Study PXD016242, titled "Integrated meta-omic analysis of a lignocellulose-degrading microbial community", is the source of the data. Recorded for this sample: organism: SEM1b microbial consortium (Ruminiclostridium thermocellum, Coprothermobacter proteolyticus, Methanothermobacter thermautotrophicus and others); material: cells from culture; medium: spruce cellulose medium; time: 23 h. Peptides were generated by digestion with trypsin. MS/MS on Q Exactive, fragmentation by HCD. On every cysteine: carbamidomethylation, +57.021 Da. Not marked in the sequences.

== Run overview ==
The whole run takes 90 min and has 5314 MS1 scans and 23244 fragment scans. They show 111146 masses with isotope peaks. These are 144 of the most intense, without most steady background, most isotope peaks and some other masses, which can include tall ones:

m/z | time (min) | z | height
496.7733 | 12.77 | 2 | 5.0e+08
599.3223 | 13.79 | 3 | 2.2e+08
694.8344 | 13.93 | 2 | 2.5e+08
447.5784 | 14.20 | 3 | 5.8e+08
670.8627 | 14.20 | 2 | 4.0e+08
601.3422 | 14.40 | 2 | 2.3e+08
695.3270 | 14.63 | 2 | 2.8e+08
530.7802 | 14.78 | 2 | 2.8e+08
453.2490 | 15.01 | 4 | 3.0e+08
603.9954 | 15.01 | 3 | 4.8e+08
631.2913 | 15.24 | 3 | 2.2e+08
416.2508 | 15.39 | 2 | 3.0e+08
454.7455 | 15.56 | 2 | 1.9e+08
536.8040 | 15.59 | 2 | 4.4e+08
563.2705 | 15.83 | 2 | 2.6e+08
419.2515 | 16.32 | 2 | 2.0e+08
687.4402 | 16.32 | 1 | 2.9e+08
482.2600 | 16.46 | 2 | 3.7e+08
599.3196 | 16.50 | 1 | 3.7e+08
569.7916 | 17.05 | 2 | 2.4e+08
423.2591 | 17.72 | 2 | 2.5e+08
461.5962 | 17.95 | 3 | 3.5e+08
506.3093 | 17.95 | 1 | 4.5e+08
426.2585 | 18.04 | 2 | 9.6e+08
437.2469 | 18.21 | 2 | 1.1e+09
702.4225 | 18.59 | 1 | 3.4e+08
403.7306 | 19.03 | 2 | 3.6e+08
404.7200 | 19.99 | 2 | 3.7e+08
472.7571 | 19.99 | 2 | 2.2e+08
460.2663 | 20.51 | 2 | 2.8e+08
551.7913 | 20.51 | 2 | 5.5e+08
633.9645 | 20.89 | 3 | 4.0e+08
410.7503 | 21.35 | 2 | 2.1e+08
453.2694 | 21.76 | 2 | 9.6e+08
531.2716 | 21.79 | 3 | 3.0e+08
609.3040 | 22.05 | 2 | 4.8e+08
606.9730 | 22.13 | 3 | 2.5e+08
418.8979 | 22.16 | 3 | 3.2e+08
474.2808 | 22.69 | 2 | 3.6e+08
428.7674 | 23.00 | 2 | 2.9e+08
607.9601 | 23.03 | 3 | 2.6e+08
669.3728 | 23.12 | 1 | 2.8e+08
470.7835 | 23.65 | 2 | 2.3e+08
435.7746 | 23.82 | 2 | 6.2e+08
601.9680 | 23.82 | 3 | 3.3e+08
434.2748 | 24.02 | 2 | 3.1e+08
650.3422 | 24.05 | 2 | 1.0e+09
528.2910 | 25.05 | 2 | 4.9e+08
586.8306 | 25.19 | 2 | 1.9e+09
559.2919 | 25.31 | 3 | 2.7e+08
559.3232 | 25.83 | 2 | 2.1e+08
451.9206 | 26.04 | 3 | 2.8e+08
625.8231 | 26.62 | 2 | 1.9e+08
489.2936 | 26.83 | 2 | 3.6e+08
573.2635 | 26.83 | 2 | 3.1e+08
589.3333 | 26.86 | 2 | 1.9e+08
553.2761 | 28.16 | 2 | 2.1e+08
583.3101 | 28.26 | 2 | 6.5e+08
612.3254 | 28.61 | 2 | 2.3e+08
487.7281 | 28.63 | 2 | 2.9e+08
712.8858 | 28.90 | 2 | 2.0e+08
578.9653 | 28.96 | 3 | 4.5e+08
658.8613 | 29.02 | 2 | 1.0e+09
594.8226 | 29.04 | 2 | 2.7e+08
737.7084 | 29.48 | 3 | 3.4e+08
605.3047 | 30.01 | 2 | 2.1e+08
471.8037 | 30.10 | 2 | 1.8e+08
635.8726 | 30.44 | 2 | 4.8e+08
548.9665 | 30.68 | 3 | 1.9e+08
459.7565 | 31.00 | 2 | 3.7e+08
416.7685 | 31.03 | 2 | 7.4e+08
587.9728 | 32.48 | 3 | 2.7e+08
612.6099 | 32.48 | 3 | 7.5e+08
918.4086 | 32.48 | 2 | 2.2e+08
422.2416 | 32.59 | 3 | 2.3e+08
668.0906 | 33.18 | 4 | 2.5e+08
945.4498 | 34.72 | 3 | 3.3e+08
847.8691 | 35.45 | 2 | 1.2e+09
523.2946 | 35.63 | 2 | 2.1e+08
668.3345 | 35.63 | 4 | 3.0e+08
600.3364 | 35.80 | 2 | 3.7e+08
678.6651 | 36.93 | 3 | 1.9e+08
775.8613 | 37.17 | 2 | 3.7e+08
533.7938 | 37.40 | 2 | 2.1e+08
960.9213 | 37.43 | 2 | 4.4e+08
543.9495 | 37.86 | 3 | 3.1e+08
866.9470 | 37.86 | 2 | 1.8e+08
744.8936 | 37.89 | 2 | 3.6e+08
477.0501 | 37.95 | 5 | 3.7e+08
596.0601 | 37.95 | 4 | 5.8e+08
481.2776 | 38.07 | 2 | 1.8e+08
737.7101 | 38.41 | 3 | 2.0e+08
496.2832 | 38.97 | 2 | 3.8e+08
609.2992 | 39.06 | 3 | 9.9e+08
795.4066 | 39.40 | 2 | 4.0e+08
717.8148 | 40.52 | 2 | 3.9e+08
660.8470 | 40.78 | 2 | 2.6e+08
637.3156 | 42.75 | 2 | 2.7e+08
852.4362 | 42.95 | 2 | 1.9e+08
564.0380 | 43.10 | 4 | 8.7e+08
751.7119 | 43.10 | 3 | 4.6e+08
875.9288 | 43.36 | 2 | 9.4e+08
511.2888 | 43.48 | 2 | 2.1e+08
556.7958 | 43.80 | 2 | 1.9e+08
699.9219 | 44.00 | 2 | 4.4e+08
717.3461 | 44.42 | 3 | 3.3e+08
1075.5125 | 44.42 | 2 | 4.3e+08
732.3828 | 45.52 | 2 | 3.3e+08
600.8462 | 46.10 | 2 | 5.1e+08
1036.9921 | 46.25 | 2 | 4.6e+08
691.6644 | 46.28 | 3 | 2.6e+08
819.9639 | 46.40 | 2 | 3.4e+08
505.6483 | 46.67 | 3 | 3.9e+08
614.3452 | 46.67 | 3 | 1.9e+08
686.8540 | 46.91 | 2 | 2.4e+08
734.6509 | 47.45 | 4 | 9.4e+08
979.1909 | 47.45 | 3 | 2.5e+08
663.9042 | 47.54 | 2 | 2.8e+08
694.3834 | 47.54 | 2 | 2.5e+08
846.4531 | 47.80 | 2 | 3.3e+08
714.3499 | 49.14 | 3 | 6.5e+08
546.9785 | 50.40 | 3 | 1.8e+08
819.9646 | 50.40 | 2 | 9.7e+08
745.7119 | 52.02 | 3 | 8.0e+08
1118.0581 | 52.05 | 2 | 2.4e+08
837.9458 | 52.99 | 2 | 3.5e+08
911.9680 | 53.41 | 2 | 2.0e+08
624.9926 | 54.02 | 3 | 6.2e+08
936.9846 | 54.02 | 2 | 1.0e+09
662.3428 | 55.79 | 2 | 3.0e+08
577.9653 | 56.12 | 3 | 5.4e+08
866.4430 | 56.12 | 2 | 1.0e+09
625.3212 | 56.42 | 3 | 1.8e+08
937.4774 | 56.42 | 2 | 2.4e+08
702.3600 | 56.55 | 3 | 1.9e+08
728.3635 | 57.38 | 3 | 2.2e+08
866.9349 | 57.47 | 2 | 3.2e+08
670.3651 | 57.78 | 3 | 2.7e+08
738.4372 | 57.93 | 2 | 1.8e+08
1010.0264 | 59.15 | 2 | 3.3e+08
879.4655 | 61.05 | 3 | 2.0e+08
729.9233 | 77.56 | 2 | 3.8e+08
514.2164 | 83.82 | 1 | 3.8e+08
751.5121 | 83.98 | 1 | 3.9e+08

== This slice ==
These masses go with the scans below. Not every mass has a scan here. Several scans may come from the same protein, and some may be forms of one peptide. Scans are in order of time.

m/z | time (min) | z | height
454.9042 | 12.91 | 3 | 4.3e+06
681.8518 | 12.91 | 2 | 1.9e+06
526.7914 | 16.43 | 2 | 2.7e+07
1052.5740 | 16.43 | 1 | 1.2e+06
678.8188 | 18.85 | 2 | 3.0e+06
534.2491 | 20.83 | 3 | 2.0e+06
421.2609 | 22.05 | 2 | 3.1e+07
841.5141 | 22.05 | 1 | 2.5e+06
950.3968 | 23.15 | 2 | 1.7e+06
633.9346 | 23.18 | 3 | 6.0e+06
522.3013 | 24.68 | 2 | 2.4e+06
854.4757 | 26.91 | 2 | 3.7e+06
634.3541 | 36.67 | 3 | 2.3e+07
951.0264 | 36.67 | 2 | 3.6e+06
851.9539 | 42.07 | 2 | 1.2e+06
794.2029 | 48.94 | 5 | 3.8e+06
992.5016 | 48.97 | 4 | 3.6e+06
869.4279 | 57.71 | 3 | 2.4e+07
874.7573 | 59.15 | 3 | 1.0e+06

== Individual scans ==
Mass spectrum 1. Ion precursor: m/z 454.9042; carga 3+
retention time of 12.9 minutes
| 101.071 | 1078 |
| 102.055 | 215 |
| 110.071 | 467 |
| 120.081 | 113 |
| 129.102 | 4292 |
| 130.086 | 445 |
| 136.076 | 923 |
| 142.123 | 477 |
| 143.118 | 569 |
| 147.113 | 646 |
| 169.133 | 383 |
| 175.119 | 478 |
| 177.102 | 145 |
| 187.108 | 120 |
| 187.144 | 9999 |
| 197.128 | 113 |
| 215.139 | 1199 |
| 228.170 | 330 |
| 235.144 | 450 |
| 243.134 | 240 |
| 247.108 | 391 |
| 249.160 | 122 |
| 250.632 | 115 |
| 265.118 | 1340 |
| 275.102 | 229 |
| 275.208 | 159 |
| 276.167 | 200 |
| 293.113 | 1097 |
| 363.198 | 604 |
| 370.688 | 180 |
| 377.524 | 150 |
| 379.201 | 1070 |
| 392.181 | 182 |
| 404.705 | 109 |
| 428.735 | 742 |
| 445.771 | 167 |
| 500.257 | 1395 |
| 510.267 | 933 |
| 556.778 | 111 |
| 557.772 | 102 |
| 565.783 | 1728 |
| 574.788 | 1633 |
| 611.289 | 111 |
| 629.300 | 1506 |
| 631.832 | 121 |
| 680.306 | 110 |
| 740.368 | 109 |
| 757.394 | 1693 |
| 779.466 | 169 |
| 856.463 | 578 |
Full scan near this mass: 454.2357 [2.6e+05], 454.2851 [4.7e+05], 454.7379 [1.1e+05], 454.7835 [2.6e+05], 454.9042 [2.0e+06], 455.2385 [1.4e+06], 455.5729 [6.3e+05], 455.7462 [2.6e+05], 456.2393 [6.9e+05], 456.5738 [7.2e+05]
Interpreted peaks: y1 +R 175.119 | y2 +T 276.167 | y3 +S 363.198 | y4 +H 500.257 | y4^2+ 250.632 | y5 +E 629.300 | y6 +K 757.394 | y6^2+ 379.201 | y7 +V 856.463 | y7^2+ 428.735 | y8^2+ +Y 510.267 | y9^2+ +E 574.788 | b2 +TI 215.139 | y5-H2O 611.289 | y6-NH3 740.368 | y6-NH3^2+ 370.688 | y9-H2O^2+ 565.783 | b2-H2O 197.128 | a2 187.144 | int VK 228.170 | int IE 243.134 | int EY-CO 265.118 | int EY-H2O 275.102 | int EY 293.113 | int EYV 392.181 | immonium E 102.055 | immonium H 110.071 | immonium Y 136.076
Peptide call: TIEYVKEHSTR - 99%
Protein: 3-isopropylmalate dehydratase large subunit (leuC, A3DHI4, Acetivibrio thermocellus)

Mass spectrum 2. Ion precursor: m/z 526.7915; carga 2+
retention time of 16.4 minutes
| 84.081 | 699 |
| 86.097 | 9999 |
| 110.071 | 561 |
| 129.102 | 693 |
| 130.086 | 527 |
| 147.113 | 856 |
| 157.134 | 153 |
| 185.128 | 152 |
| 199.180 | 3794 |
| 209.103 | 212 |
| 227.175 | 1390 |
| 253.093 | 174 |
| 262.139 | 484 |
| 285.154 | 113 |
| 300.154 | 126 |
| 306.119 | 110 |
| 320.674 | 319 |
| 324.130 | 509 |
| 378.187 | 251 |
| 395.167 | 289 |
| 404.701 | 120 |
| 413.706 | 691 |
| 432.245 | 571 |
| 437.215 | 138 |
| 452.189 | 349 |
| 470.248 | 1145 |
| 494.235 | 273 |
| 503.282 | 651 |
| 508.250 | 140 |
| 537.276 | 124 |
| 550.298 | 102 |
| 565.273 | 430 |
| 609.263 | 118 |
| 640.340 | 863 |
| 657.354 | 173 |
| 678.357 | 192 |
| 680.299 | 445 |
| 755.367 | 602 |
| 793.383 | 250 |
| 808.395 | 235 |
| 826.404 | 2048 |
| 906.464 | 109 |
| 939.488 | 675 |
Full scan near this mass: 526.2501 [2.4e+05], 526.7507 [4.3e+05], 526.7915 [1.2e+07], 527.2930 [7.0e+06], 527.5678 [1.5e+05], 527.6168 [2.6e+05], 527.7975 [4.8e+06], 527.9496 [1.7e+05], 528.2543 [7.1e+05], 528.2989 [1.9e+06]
Interpreted peaks: y1 +K 147.113 | y2 +D 262.139 | y4 +GL 432.245 | y5 +A 503.282 | y6 +H 640.340 | y6^2+ 320.674 | y7 +D 755.367 | y7^2+ 378.187 | y8 +A 826.404 | y8^2+ 413.706 | y9 +L 939.488 | y9^2+ 470.248 | b2 +IL 227.175 | b5 +ADH 550.298 | b7 +AG 678.357 | b9 +LD 906.464 | y1-H2O 129.102 | y1-NH3 130.086 | y8-H2O 808.395 | y8-H2O^2+ 404.701 | a2 199.180 | int LA-CO 157.134 | int LA 185.128 | int HA 209.103 | int DH 253.093 | int LAD 300.154 | int ADH 324.130 | int ADHA 395.167 | int LADH 437.215 | immonium K-NH3 84.081 | immonium L/I 86.097 | immonium H 110.071
Peptide call: ILADHAGLDK - 99%
Protein: 3-isopropylmalate dehydratase large subunit (leuC, A3DHI4, Acetivibrio thermocellus)

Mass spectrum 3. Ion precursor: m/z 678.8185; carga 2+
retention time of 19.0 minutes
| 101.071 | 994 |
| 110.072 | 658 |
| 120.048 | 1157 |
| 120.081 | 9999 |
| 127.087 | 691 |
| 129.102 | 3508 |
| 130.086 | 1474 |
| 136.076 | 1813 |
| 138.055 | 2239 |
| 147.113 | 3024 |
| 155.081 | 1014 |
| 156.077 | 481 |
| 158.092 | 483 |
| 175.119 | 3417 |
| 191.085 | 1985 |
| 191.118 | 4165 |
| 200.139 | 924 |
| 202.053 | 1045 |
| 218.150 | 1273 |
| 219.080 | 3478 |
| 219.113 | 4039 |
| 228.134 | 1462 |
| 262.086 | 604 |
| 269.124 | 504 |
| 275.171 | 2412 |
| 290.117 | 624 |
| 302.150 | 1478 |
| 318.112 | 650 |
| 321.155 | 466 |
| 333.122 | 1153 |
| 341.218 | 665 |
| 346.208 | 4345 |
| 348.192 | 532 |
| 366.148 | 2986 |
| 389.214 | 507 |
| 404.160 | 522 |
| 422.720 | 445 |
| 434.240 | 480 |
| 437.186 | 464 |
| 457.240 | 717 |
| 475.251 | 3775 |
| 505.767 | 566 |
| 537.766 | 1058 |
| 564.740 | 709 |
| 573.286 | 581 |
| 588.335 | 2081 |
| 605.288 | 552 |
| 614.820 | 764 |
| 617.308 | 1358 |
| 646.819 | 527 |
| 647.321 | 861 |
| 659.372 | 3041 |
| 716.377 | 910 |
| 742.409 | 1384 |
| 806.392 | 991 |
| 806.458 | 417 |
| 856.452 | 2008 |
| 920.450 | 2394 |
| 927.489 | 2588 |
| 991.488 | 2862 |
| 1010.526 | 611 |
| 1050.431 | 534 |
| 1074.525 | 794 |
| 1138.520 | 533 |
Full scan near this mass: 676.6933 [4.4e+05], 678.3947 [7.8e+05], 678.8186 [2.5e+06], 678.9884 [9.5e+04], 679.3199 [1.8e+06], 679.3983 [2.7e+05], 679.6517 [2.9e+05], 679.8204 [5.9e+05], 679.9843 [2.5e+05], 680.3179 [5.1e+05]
Interpreted peaks: y1 +K 147.113 | y2 +A 218.150 | y3 +G 275.171 | y4 +A 346.208 | y5 +E 475.251 | y6 +I 588.335 | y7 +A 659.372 | y9 +NM[Oxidation] 920.450 | y10 +A 991.488 | y11 +M[Oxidation] 1138.520 | y12^2+ +A 605.288 | b2 +FA 219.113 | b3 +M[Oxidation] 366.148 | b4 +A 437.186 | y1-H2O 129.102 | y1-NH3 130.086 | y2-H2O 200.139 | y5-H2O 457.240 | y8-CH4SO 742.409 | y9-CH4SO 856.452 | y10-CH4SO 927.489 | y11-CH4SO 1074.525 | y12-CH4SO^2+ 573.286 | b3-CH4SO 302.150 | a2 191.118 | prec-CH4SO^2+ 646.819 | int AM[Oxidation]-CO 191.085 | int AM[Oxidation] 219.080 | int NM[Oxidation] 262.086 | int AM[Oxidation]A 290.117 | int M[Oxidation]AN 333.122 | int AM[Oxidation]AN 404.160 | immonium F 120.081
Peptide call: FAM[Oxidation]ANM[Oxidation]AIEAGAK - 99%
Protein: 3-isopropylmalate dehydratase large subunit (leuC, A3DHI4, Acetivibrio thermocellus)

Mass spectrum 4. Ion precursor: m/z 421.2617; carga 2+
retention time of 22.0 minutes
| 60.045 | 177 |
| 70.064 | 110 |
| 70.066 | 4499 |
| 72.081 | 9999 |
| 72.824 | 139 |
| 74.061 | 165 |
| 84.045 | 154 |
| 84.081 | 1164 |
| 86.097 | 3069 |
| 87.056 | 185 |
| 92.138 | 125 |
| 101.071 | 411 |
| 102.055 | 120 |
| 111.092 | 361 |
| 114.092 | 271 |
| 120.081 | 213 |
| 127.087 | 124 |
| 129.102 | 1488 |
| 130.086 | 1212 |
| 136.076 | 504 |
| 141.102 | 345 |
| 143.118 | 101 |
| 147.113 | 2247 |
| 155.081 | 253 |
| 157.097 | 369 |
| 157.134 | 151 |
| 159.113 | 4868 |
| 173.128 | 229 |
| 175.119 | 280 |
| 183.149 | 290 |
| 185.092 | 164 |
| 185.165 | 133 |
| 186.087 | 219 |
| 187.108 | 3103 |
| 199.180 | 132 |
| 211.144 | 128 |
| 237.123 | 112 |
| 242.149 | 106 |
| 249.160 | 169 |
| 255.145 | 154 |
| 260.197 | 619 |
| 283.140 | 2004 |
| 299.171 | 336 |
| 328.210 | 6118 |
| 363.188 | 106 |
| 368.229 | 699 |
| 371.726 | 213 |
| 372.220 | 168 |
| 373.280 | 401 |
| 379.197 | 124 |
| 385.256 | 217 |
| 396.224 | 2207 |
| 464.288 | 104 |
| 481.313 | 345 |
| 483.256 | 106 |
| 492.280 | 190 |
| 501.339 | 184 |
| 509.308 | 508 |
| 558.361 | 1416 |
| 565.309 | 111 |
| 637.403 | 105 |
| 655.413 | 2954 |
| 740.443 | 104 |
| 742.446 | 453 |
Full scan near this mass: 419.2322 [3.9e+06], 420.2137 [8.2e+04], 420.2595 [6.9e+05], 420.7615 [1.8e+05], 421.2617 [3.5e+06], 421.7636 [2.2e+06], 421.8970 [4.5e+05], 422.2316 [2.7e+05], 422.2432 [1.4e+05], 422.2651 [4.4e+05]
Interpreted peaks: y1 +K 147.113 | y2 +I 260.197 | y3 +L 373.280 | y4 +Q 501.339 | y5 +G 558.361 | y6 +P 655.413 | y6^2+ 328.210 | y7 +S 742.446 | y7^2+ 371.726 | b2 +VS 187.108 | y1-H2O 129.102 | y1-NH3 130.086 | a2 159.113 | int PG-CO 127.087 | int PG 155.081 | int SP-CO 157.097 | int SP 185.092 | int GQ 186.087 | int QL 242.149 | int PGQ 283.140 | int GQL 299.171 | int PGQL 396.224 | int PGQLI 509.308 | immonium S 60.045 | immonium P 70.066 | immonium V 72.081 | immonium Q-NH3 84.045 | immonium K-NH3 84.081 | immonium L/I 86.097 | immonium Q 101.071
Peptide call: VSPGQLIK - 99%
Protein: 3-isopropylmalate dehydratase large subunit (leuC, A3DHI4, Acetivibrio thermocellus)

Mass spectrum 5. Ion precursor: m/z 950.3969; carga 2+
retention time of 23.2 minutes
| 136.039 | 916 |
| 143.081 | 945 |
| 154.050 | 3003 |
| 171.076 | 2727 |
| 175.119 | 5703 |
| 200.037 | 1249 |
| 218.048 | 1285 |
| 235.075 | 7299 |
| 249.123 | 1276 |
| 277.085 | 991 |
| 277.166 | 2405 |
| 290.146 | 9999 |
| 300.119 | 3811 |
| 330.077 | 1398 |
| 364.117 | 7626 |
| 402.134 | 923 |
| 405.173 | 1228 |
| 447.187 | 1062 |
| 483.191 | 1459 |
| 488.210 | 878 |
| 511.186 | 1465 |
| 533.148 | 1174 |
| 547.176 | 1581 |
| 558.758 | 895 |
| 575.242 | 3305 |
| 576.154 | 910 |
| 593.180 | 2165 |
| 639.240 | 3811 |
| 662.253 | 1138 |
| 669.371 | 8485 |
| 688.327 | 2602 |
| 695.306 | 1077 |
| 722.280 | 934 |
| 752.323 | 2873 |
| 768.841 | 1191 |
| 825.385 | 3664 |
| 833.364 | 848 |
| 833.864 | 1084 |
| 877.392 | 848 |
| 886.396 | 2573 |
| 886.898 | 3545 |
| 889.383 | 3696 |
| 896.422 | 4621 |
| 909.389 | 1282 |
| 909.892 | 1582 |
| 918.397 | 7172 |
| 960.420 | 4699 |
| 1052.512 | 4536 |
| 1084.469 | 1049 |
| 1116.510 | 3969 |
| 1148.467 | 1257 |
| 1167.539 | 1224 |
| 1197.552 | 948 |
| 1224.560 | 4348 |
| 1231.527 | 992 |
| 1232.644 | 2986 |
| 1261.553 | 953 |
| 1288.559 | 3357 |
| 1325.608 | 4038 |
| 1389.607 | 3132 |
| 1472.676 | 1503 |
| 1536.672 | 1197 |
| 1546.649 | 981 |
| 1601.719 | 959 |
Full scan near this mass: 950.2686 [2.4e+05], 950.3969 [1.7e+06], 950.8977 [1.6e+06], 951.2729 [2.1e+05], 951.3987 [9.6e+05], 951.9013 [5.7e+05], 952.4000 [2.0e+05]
Interpreted peaks: y1 +R 175.119 | y2 +D 290.146 | y3 +D 405.173 | y5 +SM[Oxidation] 639.240 | y6 +L 752.323 | y7 +H 889.383 | y8 +A 960.420 | y10 +GV 1116.510 | y10^2+ 558.758 | y11 +D 1231.527 | y12 +G 1288.559 | y13 +T 1389.607 | y13^2+ 695.306 | y14 +F 1536.672 | y14^2+ 768.841 | y15^2+ +E 833.364 | b2 +SM[Oxidation] 235.075 | b3 +E 364.117 | b4 +F 511.186 | b11 1148.467 | b12 +L 1261.553 | y4-CH4SO 488.210 | y5-CH4SO 575.242 | y6-CH4SO 688.327 | y7-CH4SO 825.385 | y8-CH4SO 896.422 | y10-CH4SO 1052.512 | y11-CH4SO 1167.539 | y12-CH4SO 1224.560 | y13-CH4SO 1325.608 | y14-CH4SO 1472.676 | y15-CH4SO 1601.719 | b2-CH4SO 171.076 | b3-CH4SO 300.119 | b4-CH4SO 447.187 | b11-CH4SO 1084.469 | b12-CH4SO 1197.552 | b15-CH4SO 1546.649 | a4 483.191 | prec-CH4SO^2+ 918.397 | int FT 249.123 | int M[Oxidation]E 277.085 | y15^2+ isotope 833.864
Peptide call: SM[Oxidation]EFTGDGVAHLSM[Oxidation]DDR - 99%
Protein: 3-isopropylmalate dehydratase large subunit (leuC, A3DHI4, Acetivibrio thermocellus)

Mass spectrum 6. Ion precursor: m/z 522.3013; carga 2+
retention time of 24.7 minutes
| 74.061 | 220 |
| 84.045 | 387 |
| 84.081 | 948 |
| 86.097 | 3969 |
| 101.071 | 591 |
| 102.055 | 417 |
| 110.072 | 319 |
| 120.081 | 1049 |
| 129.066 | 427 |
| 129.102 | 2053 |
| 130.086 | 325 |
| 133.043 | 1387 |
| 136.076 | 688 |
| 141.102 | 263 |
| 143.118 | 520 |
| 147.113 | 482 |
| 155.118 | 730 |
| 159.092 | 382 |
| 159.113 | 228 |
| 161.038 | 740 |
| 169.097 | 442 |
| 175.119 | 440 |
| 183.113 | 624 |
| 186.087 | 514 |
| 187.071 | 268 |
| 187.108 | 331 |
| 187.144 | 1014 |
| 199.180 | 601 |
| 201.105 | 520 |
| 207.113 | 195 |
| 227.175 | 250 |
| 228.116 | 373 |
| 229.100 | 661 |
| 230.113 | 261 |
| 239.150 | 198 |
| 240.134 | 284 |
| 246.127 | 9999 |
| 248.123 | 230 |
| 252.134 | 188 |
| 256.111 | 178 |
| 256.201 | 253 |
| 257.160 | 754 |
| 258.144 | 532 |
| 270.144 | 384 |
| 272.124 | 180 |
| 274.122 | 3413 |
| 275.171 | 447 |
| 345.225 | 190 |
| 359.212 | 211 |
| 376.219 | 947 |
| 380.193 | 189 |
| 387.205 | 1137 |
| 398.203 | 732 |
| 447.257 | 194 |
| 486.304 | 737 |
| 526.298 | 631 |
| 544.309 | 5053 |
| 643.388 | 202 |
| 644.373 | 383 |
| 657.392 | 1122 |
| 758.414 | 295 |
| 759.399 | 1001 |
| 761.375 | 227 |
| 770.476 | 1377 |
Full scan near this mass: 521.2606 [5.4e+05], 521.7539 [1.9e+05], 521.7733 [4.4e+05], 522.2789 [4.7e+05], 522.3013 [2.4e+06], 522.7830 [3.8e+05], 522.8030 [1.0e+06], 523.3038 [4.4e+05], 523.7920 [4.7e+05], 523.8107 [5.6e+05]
Interpreted peaks: y1 +K 147.113 | y2 +Q 275.171 | y3 +T 376.219 | y4 +A 447.257 | y5 +P 544.309 | y6 +I 657.392 | y7 +I 770.476 | b2 +CI 274.122 | b3 +I 387.205 | y1-H2O 129.102 | y1-NH3 130.086 | y2-H2O 257.160 | y2-NH3 258.144 | y5-H2O 526.298 | b2-H2O 256.111 | a1 133.043 | a2 246.127 | a3 359.212 | int PA-CO 141.102 | int PA 169.097 | int II-CO 199.180 | int II 227.175 | int TQ 230.113 | int PAT-H2O 252.134 | int PAT 270.144 | int PATQ 398.203 | immonium T 74.061 | immonium Q-NH3 84.045 | immonium K-NH3 84.081 | immonium L/I 86.097 | immonium Q 101.071
Peptide call: CIIIPATQK - 99%
Protein: 3-isopropylmalate dehydratase large subunit (leuC, A3DHI4, Acetivibrio thermocellus)

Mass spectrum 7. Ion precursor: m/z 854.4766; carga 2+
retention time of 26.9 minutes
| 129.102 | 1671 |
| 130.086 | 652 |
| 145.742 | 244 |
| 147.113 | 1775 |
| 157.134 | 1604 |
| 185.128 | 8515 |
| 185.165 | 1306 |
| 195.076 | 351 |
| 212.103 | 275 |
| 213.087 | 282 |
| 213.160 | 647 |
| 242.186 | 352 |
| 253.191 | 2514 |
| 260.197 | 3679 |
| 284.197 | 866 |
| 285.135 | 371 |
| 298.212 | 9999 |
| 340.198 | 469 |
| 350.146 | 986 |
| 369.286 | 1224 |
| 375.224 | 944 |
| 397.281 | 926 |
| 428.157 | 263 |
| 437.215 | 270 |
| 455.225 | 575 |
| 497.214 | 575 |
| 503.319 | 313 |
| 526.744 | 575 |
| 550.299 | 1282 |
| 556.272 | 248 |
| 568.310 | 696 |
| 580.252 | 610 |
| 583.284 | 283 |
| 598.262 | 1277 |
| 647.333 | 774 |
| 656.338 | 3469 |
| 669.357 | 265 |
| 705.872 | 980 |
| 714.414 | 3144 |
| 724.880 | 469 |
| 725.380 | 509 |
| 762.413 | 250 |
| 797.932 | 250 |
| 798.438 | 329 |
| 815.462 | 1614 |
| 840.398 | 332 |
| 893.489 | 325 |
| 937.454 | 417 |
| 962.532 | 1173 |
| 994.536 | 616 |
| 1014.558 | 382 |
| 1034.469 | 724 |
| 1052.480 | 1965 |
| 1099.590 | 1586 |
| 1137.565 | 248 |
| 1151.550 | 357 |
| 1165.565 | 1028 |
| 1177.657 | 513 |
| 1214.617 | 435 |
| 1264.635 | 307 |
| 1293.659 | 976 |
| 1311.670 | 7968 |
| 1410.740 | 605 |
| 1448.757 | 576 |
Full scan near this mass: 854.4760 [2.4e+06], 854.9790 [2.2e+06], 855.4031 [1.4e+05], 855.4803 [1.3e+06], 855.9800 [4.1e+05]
Interpreted peaks: y1 +K 147.113 | y2 +I 260.197 | y3 +D 375.224 | y4 +K 503.319 | y6 +PN 714.414 | y7 +T 815.462 | y8 +F 962.532 | y9 +H 1099.590 | y9^2+ 550.299 | y10 +D 1214.617 | y11 +P 1311.670 | y11^2+ 656.338 | y12 +V 1410.740 | y12^2+ 705.872 | y13^2+ +I 762.413 | y14^2+ +A 797.932 | b2 +IA 185.128 | b3 +I 298.212 | b4 +V 397.281 | b8 893.489 | b9 +T 994.536 | b13 1448.757 | b13^2+ 724.880 | y1-H2O 129.102 | y1-NH3 130.086 | y2-H2O 242.186 | y7-NH3 798.438 | y11-H2O 1293.659 | y11-H2O^2+ 647.333 | a2 157.134 | a4 369.286 | int IV-CO 185.165 | int PN 212.103 | int PD 213.087 | int IV 213.160 | int AIV 284.197 | int HF 285.135 | int PNK 340.198 | int PDH 350.146 | int PNKD 455.225 | int PDHF 497.214 | int PNKDI 568.310 | int PDHFT 598.262 | b13^2+ isotope 725.380
Peptide call: IAIVPDHFTPNKDIK - 80% or IALVPDHFTPNKDIK - 20%
Protein: 3-isopropylmalate dehydratase large subunit (leuC, A3DHI4, Acetivibrio thermocellus)

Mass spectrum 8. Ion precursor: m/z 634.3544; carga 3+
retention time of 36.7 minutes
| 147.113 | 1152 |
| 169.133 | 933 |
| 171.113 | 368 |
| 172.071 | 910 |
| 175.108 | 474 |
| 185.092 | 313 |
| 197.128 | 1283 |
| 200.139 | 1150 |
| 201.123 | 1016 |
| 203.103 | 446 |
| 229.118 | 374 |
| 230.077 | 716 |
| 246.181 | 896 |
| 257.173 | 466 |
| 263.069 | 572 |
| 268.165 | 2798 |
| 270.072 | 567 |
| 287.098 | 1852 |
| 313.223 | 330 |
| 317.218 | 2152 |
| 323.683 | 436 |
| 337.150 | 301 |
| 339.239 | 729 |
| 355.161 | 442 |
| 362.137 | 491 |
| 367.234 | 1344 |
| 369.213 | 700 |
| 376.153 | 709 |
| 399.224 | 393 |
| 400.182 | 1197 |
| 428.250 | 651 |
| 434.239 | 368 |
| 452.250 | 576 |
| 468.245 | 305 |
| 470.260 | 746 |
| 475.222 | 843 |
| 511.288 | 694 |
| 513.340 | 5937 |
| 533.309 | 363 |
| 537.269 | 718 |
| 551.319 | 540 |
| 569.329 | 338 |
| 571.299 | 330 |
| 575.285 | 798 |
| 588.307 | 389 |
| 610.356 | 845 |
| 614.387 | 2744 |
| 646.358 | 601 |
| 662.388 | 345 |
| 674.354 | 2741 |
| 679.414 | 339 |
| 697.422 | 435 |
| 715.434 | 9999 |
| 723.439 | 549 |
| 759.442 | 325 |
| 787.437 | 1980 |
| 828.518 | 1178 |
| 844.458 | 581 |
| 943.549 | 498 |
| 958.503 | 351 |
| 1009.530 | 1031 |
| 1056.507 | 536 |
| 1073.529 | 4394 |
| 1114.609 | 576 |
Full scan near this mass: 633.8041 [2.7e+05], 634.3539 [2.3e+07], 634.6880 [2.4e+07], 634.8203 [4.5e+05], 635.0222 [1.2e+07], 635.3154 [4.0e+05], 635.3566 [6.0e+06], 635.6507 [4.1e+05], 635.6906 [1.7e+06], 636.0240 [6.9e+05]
Interpreted peaks: y1 +K 147.113 | y2 +V 246.181 | y3 +A 317.218 | y5 +PV 513.340 | y5^2+ 257.173 | y6 +T 614.387 | y7 +T 715.434 | y8 +I 828.518 | y9 +D 943.549 | y11 +GN 1114.609 | b2 +AK 200.139 | b3 +L 313.223 | b4 +D 428.250 | b5 +M[Oxidation] 575.285 | b6 +V 674.354 | b7 +L 787.437 | b8 +G 844.458 | b9 +N 958.503 | b10 +D 1073.529 | b10^2+ 537.269 | y7-H2O 697.422 | b5-CH4SO 511.288 | b6-CH4SO 610.356 | b7-CH4SO 723.439 | b10-CH4SO 1009.530 | b10-NH3 1056.507 | a6 646.358 | a7 759.442 | int PV-CO 169.133 | int LG 171.113 | int GN 172.071 | int TT-CO 175.108 | int TT-H2O 185.092 | int PV 197.128 | int LD-CO 201.123 | int TT 203.103 | int LD 229.118 | int ND 230.077 | int DM[Oxidation] 263.069 | int PVA 268.165 | int GND 287.098 | int DM[Oxidation]V 362.137 | int PVAV 367.234 | int TPVA 369.213 | int LDM[Oxidation] 376.153 | int TTPV 399.224 | int LGND 400.182 | int LDM[Oxidation]V 475.222
Peptide call: AKLDM[Oxidation]VLGNDITTPVAVK - 99%
Protein: 3-isopropylmalate dehydratase large subunit (leuC, A3DHI4, Acetivibrio thermocellus)

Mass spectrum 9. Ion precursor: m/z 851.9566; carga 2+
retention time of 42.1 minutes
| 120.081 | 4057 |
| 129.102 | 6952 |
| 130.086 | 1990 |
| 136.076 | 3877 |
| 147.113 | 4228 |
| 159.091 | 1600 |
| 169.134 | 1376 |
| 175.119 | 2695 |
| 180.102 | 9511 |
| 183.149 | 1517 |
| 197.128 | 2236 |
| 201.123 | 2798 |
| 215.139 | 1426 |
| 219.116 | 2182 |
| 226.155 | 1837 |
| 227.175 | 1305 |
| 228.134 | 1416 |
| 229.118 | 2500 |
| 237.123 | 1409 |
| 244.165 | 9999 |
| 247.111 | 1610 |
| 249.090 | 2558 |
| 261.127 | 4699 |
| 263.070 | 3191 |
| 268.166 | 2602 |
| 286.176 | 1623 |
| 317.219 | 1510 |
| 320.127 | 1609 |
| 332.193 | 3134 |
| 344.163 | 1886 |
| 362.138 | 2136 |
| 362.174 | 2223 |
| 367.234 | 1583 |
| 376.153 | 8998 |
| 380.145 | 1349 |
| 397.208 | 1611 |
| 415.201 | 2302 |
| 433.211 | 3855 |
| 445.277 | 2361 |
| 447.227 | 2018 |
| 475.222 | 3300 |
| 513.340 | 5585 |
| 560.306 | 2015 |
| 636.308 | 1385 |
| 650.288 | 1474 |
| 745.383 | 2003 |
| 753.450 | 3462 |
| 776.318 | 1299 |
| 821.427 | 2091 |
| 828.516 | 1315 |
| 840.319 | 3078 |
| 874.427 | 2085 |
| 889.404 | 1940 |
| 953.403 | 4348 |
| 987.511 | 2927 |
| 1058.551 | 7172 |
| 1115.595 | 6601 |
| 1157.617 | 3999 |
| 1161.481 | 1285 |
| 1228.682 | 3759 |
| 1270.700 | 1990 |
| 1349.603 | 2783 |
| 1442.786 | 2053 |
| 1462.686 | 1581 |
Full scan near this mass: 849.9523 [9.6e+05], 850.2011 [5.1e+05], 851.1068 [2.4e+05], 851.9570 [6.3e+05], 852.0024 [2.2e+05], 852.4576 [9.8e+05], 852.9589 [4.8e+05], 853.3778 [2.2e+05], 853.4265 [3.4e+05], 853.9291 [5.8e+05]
Relative to scan 8, this peptide measures about 198.14 Da lighter. Shared peaks include scan 8's y1, y3, y5 and y8.
Interpreted peaks: y1 +K 147.113 | y3 +AV 317.219 | y5 +PV 513.340 | y8 +ITT 828.516 | y11 +GN[Deamidated]D 1115.595 | y12 +L 1228.682 | b2 +LD 229.118 | b3 +M[Oxidation] 376.153 | b4 +V 475.222 | y1-H2O 129.102 | y1-NH3 130.086 | a2 201.123 | a4 447.227 | int PVA 268.166 | int DM[Oxidation]V 362.138 | int PVAV 367.234
Peptide call: LDM[Oxidation]VLGN[Deamidated]DITTPVAVK - 95%
Protein: 3-isopropylmalate dehydratase large subunit (leuC, A3DHI4, Acetivibrio thermocellus)

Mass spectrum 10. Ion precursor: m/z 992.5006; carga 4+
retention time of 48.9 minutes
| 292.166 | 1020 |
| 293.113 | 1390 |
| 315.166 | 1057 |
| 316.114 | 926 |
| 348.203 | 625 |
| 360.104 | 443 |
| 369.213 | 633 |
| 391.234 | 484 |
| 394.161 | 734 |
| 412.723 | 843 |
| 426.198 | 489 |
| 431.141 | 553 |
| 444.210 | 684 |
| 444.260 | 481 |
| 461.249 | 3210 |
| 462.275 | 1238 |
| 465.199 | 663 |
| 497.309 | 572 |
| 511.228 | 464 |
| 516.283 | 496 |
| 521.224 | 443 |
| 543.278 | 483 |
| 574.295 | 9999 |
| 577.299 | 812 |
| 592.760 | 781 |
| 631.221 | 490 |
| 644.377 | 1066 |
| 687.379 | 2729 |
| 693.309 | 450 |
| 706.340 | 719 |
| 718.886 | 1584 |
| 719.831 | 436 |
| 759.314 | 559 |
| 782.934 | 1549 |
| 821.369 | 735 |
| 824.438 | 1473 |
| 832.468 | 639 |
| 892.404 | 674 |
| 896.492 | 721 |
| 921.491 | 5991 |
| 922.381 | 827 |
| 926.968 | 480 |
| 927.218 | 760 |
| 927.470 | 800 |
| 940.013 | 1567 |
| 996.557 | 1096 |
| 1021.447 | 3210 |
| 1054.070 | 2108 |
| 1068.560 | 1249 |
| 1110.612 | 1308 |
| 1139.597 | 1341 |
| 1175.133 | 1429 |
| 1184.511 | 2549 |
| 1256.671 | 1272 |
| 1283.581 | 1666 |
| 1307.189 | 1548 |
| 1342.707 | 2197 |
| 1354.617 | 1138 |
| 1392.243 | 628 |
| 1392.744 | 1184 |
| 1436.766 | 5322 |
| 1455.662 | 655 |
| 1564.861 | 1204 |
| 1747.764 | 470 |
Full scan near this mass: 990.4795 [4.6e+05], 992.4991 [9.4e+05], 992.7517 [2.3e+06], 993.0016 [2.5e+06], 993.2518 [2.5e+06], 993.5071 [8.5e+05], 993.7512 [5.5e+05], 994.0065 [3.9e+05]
Interpreted peaks: y5 574.295 | y6 +L 687.379 | y7 +H 824.438 | y7^2+ 412.723 | y8 +P 921.491 | y8^2+ 461.249 | y9 +F 1068.560 | y10 +A 1139.597 | y13 +PTV 1436.766 | y13^2+ 718.886 | y14 +K 1564.861 | y14^2+ 782.934 | y15^2+ +V 832.468 | y16^2+ +Q 896.492 | y17^2+ +S 940.013 | y18^2+ +L 996.557 | y19^2+ +D 1054.070 | y20^2+ +I 1110.612 | y21^2+ +E 1175.133 | y22^2+ +Y 1256.671 | y23^2+ +T 1307.189 | y24^2+ +A 1342.707 | y25^2+ +V 1392.243 | y33^4+ 926.968 | b3 +VYK 391.234 | b4 +A 462.275 | b5 +D 577.299 | b6 +E 706.340 | b7 +D 821.369 | b8 +A 892.404 | b9 +E 1021.447 | b9^2+ 511.228 | b10 +Y 1184.511 | b10^2+ 592.760 | b11 +V 1283.581 | b12 +A 1354.617 | b13 +T 1455.662 | b15 +YE 1747.764 | b4-H2O 444.260 | int YK 292.166 | int EY 293.113 | int KAD 315.166 | int ADE 316.114 | int PHL 348.203 | int DED 360.104 | int PTVA 369.213 | int TYE 394.161 | int ADED 431.141 | int KADE 444.210 | int ATYE 465.199 | int PTVAF 516.283 | int YEID 521.224 | y33^4+ isotope 927.218 | y33^4+ 2nd isotope 927.470 | y25^2+ isotope 1392.744
Peptide call: VYKADEDAEYVATYEIDLSQVKPTVAFPHLPSNTR - 99%
Protein: 3-isopropylmalate dehydratase large subunit (leuC, A3DHI4, Acetivibrio thermocellus)

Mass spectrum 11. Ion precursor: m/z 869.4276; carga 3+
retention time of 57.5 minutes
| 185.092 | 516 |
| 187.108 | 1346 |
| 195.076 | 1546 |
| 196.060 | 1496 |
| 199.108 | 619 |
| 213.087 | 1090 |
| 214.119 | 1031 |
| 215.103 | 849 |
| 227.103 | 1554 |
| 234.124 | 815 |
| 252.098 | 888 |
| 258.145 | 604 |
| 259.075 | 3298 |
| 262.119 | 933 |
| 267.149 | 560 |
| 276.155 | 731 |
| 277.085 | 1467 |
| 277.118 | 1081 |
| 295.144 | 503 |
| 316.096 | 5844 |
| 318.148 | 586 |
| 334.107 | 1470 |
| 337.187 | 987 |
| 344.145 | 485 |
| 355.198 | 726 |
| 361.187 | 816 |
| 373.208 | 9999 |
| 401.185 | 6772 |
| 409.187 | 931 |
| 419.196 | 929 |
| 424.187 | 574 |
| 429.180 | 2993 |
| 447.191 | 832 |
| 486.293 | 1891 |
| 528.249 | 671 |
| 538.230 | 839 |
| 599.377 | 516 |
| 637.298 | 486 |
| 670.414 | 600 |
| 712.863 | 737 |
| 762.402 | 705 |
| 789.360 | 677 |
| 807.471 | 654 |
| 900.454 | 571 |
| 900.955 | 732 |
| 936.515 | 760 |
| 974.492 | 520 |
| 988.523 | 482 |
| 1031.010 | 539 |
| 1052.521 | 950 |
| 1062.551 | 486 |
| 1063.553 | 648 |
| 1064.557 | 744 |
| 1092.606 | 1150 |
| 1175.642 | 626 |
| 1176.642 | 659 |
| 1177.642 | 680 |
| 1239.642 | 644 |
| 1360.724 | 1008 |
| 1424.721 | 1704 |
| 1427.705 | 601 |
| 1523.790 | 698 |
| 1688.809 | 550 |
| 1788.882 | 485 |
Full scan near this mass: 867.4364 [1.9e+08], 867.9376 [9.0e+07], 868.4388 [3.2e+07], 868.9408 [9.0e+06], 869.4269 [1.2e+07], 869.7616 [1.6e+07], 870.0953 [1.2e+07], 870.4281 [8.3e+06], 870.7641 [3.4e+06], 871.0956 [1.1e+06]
Interpreted peaks: y2 +EK 276.155 | y3 +P 373.208 | y3^2+ 187.108 | y4 +L 486.293 | y5 +L 599.377 | y6 +A 670.414 | y7 +H 807.471 | y8 +E 936.515 | y10 +GV 1092.606 | y11 +M[Oxidation] 1239.642 | y13 +GQ 1424.721 | y13^2+ 712.863 | y14 +V 1523.790 | y14^2+ 762.402 | y16^2+ +FE 900.454 | y18^2+ +NF 1031.010 | b2 +EM[Oxidation] 277.085 | b3 +G 334.107 | b4 +I 447.191 | y2-H2O 258.145 | y3-H2O 355.198 | y11-CH4SO 1175.642 | y13-CH4SO 1360.724 | b2-CH4SO 213.087 | b2-H2O 259.075 | b3-H2O 316.096 | b4-H2O 429.180 | b5-H2O 528.249 | b7-H2O 789.360 | a4 419.196 | int PE-CO 199.108 | int VN 214.119 | int PE 227.103 | int NF-CO 234.124 | int NF 262.119 | int FF-CO 267.149 | int FE 277.118 | int FF 295.144 | int M[Oxidation]GI 318.148 | int VNF 361.187 | int NFF 409.187 | int FFE 424.187 | int NFFE 538.230 | y16^2+ isotope 900.955 | y11-CH4SO isotope 1176.642 | y11-CH4SO 2nd isotope 1177.642
Peptide call: EM[Oxidation]GIVNFFEVGQM[Oxidation]GVEHALLPEK - 99%
Protein: 3-isopropylmalate dehydratase large subunit (leuC, A3DHI4, Acetivibrio thermocellus)

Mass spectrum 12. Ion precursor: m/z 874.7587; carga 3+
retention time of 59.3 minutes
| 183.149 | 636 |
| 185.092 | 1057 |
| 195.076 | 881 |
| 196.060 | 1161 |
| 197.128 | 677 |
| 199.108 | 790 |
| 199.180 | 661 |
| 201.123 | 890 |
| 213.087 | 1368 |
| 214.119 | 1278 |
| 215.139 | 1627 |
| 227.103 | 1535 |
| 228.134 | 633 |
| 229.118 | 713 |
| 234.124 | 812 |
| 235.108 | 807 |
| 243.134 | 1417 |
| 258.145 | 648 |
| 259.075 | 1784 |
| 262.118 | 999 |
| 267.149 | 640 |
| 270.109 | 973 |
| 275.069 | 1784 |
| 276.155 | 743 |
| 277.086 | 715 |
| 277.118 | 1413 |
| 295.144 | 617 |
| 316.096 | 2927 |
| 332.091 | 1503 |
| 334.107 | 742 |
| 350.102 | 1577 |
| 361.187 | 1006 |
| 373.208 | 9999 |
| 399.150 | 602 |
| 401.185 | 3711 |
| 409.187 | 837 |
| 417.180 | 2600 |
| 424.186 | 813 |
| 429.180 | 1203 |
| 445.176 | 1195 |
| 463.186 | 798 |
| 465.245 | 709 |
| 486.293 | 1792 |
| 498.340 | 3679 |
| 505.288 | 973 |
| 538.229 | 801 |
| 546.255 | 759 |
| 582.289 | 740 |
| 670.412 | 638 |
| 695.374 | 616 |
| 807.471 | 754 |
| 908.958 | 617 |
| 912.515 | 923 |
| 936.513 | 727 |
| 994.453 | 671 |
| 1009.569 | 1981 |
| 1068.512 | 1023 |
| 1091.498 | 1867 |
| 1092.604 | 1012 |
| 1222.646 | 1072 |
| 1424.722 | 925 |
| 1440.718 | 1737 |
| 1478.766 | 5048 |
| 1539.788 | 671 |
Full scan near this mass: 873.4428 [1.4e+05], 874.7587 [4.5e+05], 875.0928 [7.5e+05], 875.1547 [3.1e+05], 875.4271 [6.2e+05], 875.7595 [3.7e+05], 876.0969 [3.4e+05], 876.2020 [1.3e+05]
Relative to scan 11, this peptide measures about 15.99 Da heavier. Recurring here: that scan's b3, y2, y3, y4, y6, y7, y8 and y10. Moved by the same mass: that scan's y13 to 1440.718, y14 to 1539.788.
Interpreted peaks: y2 +EK 276.155 | y3 +P 373.208 | y4 +L 486.293 | y6 +AL 670.412 | y7 +H 807.471 | y8 +E 936.513 | y10 +GV 1092.604 | y13 +GQM[Dioxidation] 1440.718 | y14 +V 1539.788 | b2 +EM[Oxidation] 277.086 | b3 +G 334.107 | b5 +IV 546.255 | y2-H2O 258.145 | b2-CH4SO 213.087 | b2-H2O 259.075 | b3-CH4SO 270.109 | b3-H2O 316.096 | b4-H2O 429.180 | int VNF 361.187 | int NFF 409.187 | int FFE 424.186 | int NFFE 538.229
Peptide call: EM[Oxidation]GIVNFFEVGQM[Dioxidation]GVEHALLPEK - 90%
Protein: 3-isopropylmalate dehydratase large subunit (leuC, A3DHI4, Acetivibrio thermocellus)

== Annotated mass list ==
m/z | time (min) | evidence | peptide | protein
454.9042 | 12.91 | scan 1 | TIEYVKEHSTR | leuC
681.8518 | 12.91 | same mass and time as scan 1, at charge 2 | TIEYVKEHSTR | leuC
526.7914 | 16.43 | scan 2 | ILADHAGLDK | leuC
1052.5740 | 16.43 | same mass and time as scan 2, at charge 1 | ILADHAGLDK | leuC
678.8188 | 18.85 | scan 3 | FAM[Oxidation]ANM[Oxidation]AIEAGAK | leuC
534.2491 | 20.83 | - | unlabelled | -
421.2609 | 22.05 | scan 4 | VSPGQLIK | leuC
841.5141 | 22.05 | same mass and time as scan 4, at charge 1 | VSPGQLIK | leuC
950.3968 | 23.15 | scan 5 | SM[Oxidation]EFTGDGVAHLSM[Oxidation]DDR | leuC
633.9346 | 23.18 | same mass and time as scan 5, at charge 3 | SM[Oxidation]EFTGDGVAHLSM[Oxidation]DDR | leuC
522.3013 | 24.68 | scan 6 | CIIIPATQK | leuC
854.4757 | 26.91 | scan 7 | IAIVPDHFTPNKDIK (I or L uncertain) | leuC
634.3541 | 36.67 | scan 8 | AKLDM[Oxidation]VLGNDITTPVAVK | leuC
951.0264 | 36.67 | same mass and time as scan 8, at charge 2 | AKLDM[Oxidation]VLGNDITTPVAVK | leuC
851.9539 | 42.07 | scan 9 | LDM[Oxidation]VLGN[Deamidated]DITTPVAVK | leuC
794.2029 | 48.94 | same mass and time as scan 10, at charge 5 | VYKADEDAEYVATYEIDLSQVKPTVAFPHLPSNTR | leuC
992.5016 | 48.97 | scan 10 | VYKADEDAEYVATYEIDLSQVKPTVAFPHLPSNTR | leuC
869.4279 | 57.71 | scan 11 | EM[Oxidation]GIVNFFEVGQM[Oxidation]GVEHALLPEK | leuC
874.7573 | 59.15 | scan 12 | EM[Oxidation]GIVNFFEVGQM[Dioxidation]GVEHALLPEK | leuC

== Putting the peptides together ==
- Scans 1, 2, 3, 4, 5, 6, 7, 8, 9, 10, 11 and 12: 11 peptides of 3-isopropylmalate dehydratase large subunit (leuC, A3DHI4, Acetivibrio thermocellus). These scans cover residues 9-44, 60-74, 88-110, 195-224, 234-244, 248-282 and 326-334 of its 419 residues.